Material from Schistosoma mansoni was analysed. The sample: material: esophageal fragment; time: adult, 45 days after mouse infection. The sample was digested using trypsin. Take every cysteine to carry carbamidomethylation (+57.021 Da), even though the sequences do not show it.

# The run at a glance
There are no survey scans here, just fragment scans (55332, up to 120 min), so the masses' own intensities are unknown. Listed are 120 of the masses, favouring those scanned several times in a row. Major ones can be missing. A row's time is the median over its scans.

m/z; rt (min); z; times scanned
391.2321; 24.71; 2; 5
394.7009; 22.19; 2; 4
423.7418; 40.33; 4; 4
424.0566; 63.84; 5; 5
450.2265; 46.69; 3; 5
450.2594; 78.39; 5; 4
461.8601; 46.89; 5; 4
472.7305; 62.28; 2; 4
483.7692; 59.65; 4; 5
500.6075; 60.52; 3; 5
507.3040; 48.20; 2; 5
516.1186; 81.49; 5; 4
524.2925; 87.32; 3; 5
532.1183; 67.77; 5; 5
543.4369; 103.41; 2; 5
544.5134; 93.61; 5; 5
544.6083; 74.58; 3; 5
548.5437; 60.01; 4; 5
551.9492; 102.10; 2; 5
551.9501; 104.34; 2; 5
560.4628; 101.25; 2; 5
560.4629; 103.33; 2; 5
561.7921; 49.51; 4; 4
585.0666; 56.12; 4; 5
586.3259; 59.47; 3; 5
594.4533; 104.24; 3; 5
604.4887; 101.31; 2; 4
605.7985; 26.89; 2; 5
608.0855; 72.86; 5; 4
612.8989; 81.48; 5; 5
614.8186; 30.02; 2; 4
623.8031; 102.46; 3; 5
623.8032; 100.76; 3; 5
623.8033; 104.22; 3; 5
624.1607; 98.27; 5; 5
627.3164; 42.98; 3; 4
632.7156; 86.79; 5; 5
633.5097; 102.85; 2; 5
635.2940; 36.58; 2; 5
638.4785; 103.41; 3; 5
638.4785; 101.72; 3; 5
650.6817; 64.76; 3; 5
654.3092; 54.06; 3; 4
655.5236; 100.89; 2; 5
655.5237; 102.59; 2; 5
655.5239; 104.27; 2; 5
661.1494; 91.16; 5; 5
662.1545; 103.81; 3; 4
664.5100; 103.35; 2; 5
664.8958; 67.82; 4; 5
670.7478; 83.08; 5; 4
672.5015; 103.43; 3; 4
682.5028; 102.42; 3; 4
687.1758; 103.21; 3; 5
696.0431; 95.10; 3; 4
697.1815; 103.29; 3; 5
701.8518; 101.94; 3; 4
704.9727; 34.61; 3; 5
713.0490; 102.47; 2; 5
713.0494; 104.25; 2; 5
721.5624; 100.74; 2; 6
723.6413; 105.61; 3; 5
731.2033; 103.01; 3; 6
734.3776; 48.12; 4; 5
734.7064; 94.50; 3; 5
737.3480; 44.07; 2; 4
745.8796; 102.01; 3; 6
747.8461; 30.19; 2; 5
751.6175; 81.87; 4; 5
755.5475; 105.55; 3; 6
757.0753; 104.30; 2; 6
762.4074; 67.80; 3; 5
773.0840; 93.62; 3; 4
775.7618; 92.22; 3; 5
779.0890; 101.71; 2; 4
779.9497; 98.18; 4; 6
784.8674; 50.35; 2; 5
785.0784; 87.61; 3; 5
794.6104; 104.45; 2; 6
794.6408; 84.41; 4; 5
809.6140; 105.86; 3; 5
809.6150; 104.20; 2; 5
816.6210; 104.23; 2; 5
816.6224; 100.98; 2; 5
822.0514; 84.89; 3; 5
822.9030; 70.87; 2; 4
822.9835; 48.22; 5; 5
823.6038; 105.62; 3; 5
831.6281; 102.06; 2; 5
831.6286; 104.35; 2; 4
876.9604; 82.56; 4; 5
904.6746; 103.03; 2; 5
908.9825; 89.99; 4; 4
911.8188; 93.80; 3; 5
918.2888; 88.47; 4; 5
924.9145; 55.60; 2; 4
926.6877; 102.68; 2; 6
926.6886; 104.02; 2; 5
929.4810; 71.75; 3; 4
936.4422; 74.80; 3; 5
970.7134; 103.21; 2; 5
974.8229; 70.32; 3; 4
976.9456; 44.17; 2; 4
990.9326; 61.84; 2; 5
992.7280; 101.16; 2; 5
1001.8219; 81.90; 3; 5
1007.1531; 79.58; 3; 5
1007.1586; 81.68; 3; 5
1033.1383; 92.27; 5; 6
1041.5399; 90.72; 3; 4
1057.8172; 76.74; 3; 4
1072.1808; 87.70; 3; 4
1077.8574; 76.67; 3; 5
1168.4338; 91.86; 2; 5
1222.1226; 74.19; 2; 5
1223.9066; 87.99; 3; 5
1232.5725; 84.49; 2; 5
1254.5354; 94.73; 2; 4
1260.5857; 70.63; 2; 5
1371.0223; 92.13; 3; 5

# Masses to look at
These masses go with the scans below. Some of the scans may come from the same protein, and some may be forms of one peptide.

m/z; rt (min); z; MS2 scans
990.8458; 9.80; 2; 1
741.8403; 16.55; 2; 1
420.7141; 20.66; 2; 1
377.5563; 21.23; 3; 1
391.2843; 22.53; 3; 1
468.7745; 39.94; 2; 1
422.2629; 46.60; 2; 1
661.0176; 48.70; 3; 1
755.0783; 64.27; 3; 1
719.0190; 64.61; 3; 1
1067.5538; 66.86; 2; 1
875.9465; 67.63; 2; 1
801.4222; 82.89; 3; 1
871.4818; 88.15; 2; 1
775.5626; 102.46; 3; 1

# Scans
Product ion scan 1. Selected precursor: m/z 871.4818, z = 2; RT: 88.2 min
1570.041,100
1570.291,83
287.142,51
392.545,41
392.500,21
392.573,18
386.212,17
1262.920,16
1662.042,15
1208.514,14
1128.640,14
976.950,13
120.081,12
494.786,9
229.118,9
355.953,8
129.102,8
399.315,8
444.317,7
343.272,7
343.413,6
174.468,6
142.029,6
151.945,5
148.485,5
Leading candidate: [Acetyl]-MLVEVTCPVNIALLK
Confidence: 0.90
Peaks accounted for: y1-H2O = 129.102, b2 = 287.142, b3 = 386.212, y4 = 444.317, y10 = 1128.640

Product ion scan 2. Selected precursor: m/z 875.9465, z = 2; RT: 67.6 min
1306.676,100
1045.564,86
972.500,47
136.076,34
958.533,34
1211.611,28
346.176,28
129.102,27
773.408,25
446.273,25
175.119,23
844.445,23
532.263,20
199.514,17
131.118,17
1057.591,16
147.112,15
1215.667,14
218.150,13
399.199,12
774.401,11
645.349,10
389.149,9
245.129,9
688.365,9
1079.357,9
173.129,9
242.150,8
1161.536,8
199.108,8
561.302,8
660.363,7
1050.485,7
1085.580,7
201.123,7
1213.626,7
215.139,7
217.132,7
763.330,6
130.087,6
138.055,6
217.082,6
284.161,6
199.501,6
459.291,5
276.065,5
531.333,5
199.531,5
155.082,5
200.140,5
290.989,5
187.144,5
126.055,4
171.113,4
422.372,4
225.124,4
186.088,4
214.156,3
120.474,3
Leading candidate: LCDFGISGQLVDSIAR
Confidence: 0.99
Peaks accounted for: y1 = 175.119, b3 = 389.149, y4 = 446.273, y5 = 561.302, y6 = 660.363, y9 = 958.533, y10 = 1045.564, y12 = 1215.667
Probably co-isolated: NRFNLQAQLTSLQM[Oxidation]DYDNLQAK (3+), giving y1 = 147.112, y2 = 218.150, y4 = 459.291, b4 = 532.263, b5 = 645.349, y6 = 688.365, b6 = 773.408, b7 = 844.445, b8 = 972.500, b9 = 1085.580

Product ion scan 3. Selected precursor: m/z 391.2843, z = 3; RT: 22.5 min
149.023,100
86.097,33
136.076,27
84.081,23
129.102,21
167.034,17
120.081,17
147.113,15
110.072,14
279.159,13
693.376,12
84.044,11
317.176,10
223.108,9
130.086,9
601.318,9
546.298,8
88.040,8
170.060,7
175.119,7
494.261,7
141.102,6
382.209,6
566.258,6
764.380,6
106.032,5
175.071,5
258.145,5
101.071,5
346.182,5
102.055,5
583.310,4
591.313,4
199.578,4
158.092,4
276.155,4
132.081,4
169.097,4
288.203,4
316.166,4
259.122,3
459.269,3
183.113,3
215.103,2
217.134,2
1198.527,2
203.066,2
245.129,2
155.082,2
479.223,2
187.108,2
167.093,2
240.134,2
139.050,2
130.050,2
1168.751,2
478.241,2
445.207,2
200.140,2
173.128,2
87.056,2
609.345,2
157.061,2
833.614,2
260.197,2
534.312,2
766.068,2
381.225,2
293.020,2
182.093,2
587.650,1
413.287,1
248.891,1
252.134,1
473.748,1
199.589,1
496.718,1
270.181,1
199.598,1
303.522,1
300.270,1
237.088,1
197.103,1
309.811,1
Leading candidate: unknown

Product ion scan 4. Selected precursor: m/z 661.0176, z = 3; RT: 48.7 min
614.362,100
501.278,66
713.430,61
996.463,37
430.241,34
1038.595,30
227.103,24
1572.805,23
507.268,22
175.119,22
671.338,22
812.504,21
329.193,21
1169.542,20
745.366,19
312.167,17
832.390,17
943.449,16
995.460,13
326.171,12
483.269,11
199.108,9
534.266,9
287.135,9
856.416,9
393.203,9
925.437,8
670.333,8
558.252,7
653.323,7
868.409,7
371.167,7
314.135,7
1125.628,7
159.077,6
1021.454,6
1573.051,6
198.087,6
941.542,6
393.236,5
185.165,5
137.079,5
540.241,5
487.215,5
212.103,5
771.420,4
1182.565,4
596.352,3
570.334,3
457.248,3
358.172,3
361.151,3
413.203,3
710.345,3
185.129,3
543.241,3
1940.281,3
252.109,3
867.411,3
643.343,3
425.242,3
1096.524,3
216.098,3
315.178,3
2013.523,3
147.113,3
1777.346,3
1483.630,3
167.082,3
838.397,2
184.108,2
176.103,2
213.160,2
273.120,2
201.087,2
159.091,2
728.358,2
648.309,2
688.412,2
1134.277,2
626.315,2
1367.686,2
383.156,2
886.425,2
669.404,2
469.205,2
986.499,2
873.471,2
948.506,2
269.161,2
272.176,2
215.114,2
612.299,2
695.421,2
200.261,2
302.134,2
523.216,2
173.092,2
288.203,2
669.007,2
Leading candidate: TGQAEALGQSPEVVIATPGR
Confidence: 0.99
Peaks accounted for: b2 = 159.077, internal-AT = 173.092, y1 = 175.119, internal-AL = 185.129, internal-VI-CO = 185.165, internal-QS-H2O = 198.087, internal-TP = 199.108, internal-AE = 201.087, internal-VI = 213.160, y2-NH3 = 215.114, internal-QS = 216.098, internal-PE = 227.103, internal-GQS = 273.120, b3 = 287.135, y3-NH3 = 312.167, internal-SPE = 314.135, internal-PEV = 326.171, y3 = 329.193, b4 = 358.172, internal-SPEV = 413.203, internal-PEVV = 425.242, y4 = 430.241, b5-H2O = 469.205, y5-H2O = 483.269, b5 = 487.215, y5 = 501.278, b6-H2O = 540.241, b6 = 558.252, y6-H2O = 596.352, y6 = 614.362, a7 = 643.343, b7-H2O = 653.323, b7 = 671.338, y7-H2O = 695.421, b8-H2O = 710.345, y7 = 713.430, b8 = 728.358, y8 = 812.504, b9 = 856.416, b10-H2O = 925.437, y9 = 941.542, b10 = 943.449, y10 = 1038.595, y11 = 1125.628, b12 = 1169.542, b14 = 1367.686
Probably co-isolated: HNVGVYQSVYSPNPFDR (3+), giving b2 = 252.109, b5 = 507.268, y4 = 534.266, y5 = 648.309, b6 = 670.333, y6 = 745.366, y7 = 832.390, y8 = 995.460

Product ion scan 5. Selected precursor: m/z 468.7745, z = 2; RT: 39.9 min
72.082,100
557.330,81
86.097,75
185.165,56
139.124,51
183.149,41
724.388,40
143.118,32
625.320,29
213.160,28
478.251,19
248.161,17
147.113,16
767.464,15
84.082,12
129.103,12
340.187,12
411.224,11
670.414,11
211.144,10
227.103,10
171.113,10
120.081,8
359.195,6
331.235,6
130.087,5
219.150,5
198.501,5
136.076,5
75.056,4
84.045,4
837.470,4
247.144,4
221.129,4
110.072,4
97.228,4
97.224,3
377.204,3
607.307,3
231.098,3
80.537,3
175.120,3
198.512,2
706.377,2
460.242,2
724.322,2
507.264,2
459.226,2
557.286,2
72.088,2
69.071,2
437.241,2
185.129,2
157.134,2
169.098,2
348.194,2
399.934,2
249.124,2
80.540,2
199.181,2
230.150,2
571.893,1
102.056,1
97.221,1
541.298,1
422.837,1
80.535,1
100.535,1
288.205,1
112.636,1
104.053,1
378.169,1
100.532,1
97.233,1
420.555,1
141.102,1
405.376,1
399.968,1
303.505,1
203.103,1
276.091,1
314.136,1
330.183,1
Leading candidate: VLVFTETK
Confidence: 0.99
Peaks accounted for: imm V = 72.082, imm E-H2O = 84.045, imm K-NH3 = 84.082, imm L/I = 86.097, imm E = 102.056, imm F = 120.081, y1-H2O = 129.103, y1-NH3 = 130.087, y1 = 147.113, a2 = 185.165, internal-TE-CO = 203.103, b2 = 213.160, internal-VF-CO = 219.150, internal-FT-CO = 221.129, y2-H2O = 230.150, internal-TE = 231.098, internal-VF = 247.144, y2 = 248.161, internal-FT = 249.124, internal-VFT-H2O = 330.183, internal-VFT = 348.194, y3-H2O = 359.195, y3 = 377.204, y4-H2O = 460.242, y4 = 478.251, y5-H2O = 607.307, y5 = 625.320, y6-H2O = 706.377, y6 = 724.388, y7 = 837.470
Probably co-isolated: VAPLPEIAK (2+), giving b2 = 171.113, y3 = 331.235, y5 = 557.330, y6 = 670.414, y7 = 767.464

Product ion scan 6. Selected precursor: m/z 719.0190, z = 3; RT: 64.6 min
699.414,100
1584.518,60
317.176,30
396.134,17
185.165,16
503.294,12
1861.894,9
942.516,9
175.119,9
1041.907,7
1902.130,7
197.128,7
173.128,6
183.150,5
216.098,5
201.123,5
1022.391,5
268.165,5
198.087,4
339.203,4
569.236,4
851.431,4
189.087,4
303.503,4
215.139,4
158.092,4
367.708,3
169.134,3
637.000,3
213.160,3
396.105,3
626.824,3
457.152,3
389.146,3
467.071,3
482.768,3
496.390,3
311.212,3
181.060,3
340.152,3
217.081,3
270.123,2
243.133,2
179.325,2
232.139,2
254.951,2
Leading candidate: WDSPTPIQCQGWPVALSGR
Confidence: 0.90
Peaks accounted for: y1-NH3 = 158.092, y1 = 175.119, y2 = 232.139, internal-PVA = 268.165, internal-PIQ = 339.203, b3 = 389.146, y5 = 503.294, b5-H2O = 569.236, y7 = 699.414, y9 = 942.516

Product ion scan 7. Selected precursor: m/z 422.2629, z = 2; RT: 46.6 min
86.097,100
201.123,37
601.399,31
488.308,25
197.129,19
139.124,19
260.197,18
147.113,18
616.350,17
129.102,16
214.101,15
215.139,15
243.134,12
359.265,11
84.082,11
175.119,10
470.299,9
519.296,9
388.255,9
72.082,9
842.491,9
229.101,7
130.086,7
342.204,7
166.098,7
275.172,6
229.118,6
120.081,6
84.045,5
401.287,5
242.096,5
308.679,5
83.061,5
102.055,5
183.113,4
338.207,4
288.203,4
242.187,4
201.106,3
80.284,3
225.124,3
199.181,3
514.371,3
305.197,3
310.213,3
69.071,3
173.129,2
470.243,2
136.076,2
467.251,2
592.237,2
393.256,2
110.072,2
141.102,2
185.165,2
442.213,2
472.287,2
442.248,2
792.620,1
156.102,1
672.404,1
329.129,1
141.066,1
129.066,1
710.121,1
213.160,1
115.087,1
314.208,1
Leading candidate: ELIEVLK
Confidence: 0.99
Peaks accounted for: imm V = 72.082, imm E-H2O = 84.045, imm K-NH3 = 84.082, imm L/I = 86.097, a1 = 102.055, y1-H2O = 129.102, y1-NH3 = 130.086, y1 = 147.113, internal-VL-CO = 185.165, internal-VL = 213.160, a2 = 215.139, b2-H2O = 225.124, y2-H2O = 242.187, b2 = 243.134, y2 = 260.197, b3-H2O = 338.207, internal-IEV = 342.204, y3 = 359.265, b4-H2O = 467.251, y4-H2O = 470.299, y4 = 488.308, y5 = 601.399
Probably co-isolated: DLPMLGAK (2+), giving b2 = 229.118, y3 = 275.172, y4 = 388.255, y5 = 519.296, y6 = 616.350

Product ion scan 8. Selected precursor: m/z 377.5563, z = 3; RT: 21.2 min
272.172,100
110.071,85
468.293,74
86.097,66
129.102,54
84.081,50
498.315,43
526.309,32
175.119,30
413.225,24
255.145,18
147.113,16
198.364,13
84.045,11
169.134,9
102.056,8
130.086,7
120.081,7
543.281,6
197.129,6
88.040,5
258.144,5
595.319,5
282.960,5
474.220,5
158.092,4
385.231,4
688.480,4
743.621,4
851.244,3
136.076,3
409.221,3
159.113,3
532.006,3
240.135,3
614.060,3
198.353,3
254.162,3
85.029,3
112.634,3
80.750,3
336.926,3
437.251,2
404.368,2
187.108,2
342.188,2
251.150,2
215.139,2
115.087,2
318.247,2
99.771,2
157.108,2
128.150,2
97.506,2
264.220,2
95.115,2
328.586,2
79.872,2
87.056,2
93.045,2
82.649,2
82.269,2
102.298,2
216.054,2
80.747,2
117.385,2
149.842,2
Leading candidate: RGQALHPVPR
Confidence: 0.99
Peaks accounted for: imm Q-NH3 = 84.045, imm L/I = 86.097, imm H = 110.071, y1-H2O = 157.108, y1-NH3 = 158.092, internal-PV-CO = 169.134, y1 = 175.119, internal-PV = 197.129, internal-LH = 251.150, y2-H2O = 254.162, y2-NH3 = 255.145, y2 = 272.172, b3 = 342.188, a4 = 385.231, b4 = 413.225, y4 = 468.293, a5 = 498.315, b5 = 526.309

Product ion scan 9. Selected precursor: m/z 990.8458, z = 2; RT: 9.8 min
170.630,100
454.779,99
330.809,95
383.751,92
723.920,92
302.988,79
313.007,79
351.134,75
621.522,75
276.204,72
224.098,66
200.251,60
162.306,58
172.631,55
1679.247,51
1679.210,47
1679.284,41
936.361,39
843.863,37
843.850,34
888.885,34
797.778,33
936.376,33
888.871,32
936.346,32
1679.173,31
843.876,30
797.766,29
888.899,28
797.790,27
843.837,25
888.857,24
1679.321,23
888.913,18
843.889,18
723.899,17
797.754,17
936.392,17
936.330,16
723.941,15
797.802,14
Leading candidate: unassigned

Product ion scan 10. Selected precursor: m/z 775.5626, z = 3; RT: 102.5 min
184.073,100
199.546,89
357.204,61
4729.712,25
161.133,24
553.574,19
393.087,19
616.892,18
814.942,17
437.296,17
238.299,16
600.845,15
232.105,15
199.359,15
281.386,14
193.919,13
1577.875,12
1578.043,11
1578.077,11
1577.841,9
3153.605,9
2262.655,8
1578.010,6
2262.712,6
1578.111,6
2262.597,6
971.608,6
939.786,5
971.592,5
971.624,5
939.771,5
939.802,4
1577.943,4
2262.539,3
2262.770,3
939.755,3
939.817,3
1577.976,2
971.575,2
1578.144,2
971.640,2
Leading candidate: unidentified

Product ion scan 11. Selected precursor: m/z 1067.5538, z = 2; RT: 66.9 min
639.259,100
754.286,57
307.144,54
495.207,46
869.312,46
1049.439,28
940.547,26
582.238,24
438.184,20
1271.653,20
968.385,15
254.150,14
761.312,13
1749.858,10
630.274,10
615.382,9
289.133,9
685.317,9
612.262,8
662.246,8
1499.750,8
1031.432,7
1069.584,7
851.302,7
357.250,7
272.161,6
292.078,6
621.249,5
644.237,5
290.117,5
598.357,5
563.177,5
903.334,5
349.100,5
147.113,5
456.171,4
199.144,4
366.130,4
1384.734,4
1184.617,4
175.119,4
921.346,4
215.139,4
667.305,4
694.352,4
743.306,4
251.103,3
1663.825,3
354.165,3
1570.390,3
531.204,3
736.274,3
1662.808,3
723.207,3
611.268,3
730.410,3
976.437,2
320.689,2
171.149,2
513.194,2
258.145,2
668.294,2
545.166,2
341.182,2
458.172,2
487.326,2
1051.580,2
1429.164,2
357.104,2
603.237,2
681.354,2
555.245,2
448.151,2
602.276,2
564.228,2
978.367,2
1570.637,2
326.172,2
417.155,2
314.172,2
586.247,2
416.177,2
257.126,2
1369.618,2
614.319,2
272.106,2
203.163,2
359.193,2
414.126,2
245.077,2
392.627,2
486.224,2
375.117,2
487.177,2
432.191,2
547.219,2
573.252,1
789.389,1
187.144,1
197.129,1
Leading candidate: ITGISYDLSDEPLDQNLLK
Confidence: 0.99
Peaks accounted for: y1 = 147.113, a2 = 187.144, b2-H2O = 197.129, b2 = 215.139, b3-H2O = 254.150, b3 = 272.161, y4 = 487.326, y5-NH3 = 598.357, y5 = 615.382, y6 = 730.410, y8 = 940.547, y9-H2O = 1051.580, y9 = 1069.584, y10 = 1184.617, y11 = 1271.653, y12 = 1384.734, y13 = 1499.750, y14 = 1662.808, y14+i = 1663.825, y15 = 1749.858

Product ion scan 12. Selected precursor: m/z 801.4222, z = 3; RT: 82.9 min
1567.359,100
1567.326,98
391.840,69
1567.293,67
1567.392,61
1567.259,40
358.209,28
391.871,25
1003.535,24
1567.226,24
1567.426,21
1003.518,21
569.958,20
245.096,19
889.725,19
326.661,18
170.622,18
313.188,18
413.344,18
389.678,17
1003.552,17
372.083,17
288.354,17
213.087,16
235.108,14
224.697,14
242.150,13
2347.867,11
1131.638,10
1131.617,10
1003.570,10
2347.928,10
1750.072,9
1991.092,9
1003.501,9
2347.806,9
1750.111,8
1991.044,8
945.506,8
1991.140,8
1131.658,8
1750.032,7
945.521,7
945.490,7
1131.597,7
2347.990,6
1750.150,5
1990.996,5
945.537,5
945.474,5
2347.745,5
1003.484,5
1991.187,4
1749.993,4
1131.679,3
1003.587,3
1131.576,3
Leading candidate: unknown

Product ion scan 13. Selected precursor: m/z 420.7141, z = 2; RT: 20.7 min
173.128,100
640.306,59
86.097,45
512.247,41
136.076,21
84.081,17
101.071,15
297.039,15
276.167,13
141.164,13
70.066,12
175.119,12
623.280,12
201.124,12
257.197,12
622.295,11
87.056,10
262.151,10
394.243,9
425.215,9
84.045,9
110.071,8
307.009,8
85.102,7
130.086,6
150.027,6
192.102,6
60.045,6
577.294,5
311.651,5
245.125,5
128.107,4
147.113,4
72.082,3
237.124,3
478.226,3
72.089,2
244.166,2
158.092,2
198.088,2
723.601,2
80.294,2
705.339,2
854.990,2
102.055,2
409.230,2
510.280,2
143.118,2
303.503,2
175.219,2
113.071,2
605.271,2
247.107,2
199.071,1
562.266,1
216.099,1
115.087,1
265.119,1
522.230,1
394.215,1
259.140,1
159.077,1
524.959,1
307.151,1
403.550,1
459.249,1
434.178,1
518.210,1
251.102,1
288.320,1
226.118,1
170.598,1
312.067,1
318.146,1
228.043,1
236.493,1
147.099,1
Leading candidate: SIQSYSR
Confidence: 0.99
Peaks accounted for: a1 = 60.045, imm Q-NH3 = 84.045, imm L/I = 86.097, imm Q = 101.071, imm Y = 136.076, y1-NH3 = 158.092, a2 = 173.128, y1 = 175.119, internal-QS-H2O = 198.088, b2 = 201.124, internal-QS = 216.099, y2-NH3 = 245.125, internal-SY = 251.102, y2 = 262.151, y5-H2O(2+) = 311.651, y3 = 425.215, y4 = 512.247, y5-H2O = 622.295, y5-NH3 = 623.280, y5 = 640.306

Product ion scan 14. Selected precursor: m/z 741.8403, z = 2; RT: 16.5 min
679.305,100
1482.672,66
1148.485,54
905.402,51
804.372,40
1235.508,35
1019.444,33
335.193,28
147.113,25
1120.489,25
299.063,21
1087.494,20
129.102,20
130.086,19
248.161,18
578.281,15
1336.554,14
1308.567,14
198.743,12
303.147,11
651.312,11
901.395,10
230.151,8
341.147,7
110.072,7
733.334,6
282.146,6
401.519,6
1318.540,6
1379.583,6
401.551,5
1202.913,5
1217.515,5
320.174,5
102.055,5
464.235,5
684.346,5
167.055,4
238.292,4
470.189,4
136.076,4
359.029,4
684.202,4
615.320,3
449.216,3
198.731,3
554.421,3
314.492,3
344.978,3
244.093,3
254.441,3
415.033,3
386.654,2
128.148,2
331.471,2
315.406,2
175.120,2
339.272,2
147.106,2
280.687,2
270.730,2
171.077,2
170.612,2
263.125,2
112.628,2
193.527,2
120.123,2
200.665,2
Leading candidate: YRETEPENESTK
Confidence: 0.99
Peaks accounted for: imm E = 102.055, y1-H2O = 129.102, y1-NH3 = 130.086, imm Y = 136.076, y1 = 147.113, y2-H2O = 230.151, internal-EN = 244.093, y2 = 248.161, b2-NH3 = 303.147, b2 = 320.174, y3 = 335.193, internal-PEN = 341.147, b3 = 449.216, y4 = 464.235, internal-EPEN = 470.189, y5 = 578.281, a5 = 651.312, b5 = 679.305, prec-NH3(2+) = 733.334, y7 = 804.372, b7 = 905.402, b8 = 1019.444, a9 = 1120.489, b9 = 1148.485, b10-H2O = 1217.515, b10 = 1235.508, a11 = 1308.567, b11 = 1336.554, prec = 1482.672

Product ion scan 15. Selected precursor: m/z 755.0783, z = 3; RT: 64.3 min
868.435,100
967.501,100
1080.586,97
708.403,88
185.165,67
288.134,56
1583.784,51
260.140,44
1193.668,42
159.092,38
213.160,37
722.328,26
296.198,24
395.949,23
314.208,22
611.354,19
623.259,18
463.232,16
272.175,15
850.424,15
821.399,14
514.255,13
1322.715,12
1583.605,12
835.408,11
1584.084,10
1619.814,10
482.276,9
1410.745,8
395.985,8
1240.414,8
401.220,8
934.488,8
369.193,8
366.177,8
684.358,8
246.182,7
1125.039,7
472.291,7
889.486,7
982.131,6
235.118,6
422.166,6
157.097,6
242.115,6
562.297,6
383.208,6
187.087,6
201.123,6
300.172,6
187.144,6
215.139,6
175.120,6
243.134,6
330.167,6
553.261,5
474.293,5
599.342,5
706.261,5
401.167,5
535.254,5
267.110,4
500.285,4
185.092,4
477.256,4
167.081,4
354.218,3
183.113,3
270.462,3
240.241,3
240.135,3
Leading candidate: IVTWLGPSSELLVCPHEVVK
Confidence: 0.99
Peaks accounted for: internal-PS-CO = 157.097, imm W = 159.092, internal-PS-H2O = 167.081, internal-VT-H2O = 183.113, internal-PS = 185.092, a2 = 185.165, internal-VT = 201.123, b2 = 213.160, internal-EL-CO = 215.139, internal-PH = 235.118, internal-GPS = 242.115, internal-EL = 243.134, y2 = 246.182, internal-TW-CO = 260.140, internal-HE = 267.110, internal-WL-CO = 272.175, internal-TW = 288.134, b3-H2O = 296.198, internal-WL = 300.172, b3 = 314.208, internal-SEL = 330.167, internal-HEV = 366.177, internal-TWL-H2O = 383.208, internal-PSSE = 401.167, internal-TWL = 401.220, internal-PHEV = 463.232, a4 = 472.291, y4 = 474.293, b4-H2O = 482.276, b4 = 500.285, internal-PSSEL = 514.255, internal-PHEVV = 562.297, y5 = 611.354, y18(3+) = 684.358, y6 = 708.403, y7-H2O = 850.424, y7 = 868.435, y8 = 967.501, y9 = 1080.586, y10 = 1193.668, y11 = 1322.715

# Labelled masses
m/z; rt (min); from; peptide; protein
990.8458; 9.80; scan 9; unlabelled; -
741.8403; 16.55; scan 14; YRETEPENESTK; Tetraspanin (A0A3Q0KDF8)
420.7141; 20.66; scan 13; SIQSYSR; Tetraspanin (A0A3Q0KDF8)
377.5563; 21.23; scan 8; RGQALHPVPR; Ufm1-specific protease 2 (A0A3Q0KV46)
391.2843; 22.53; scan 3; unlabelled; -
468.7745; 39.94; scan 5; VLVFTETK; RNA helicase (G4V8E4)
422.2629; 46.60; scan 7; ELIEVLK; RNA helicase (G4V8E4)
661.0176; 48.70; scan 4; TGQAEALGQSPEVVIATPGR; RNA helicase (G4V8E4)
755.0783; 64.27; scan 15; IVTWLGPSSELLVCPHEVVK; Ufm1-specific protease 2 (A0A3Q0KV46)
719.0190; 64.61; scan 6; WDSPTPIQCQGWPVALSGR; RNA helicase (G4V8E4)
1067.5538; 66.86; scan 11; ITGISYDLSDEPLDQNLLK; Diphosphomevalonate decarboxylase (A0A3Q0KT25)
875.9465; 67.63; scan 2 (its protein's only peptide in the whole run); LCDFGISGQLVDSIAR; mitogen-activated protein kinase kinase (A0A3Q0KIT8) (rests on one peptide)
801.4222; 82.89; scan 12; unlabelled; -
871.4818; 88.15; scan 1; [Acetyl]-MLVEVTCPVNIALLK; Diphosphomevalonate decarboxylase (A0A3Q0KT25)
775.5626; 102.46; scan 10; unlabelled; -

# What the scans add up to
- Scans 1 and 11: 2 peptides of Diphosphomevalonate decarboxylase (A0A3Q0KT25). These scans cover residues 1-15 and 340-358 of its 386 residues.
- Scans 4, 5, 6 and 7: 4 peptides of RNA helicase (G4V8E4). These scans cover residues 97-115, 191-210, 324-331 and 431-437 of its 875 residues.
- Scans 8 and 15: 2 peptides of Ufm1-specific protease 2 (A0A3Q0KV46). These scans cover residues 141-170 of its 380 residues.
- Scans 13 and 14: 2 peptides of Tetraspanin (A0A3Q0KDF8). These scans cover residues 130-141 and 175-181 of its 227 residues.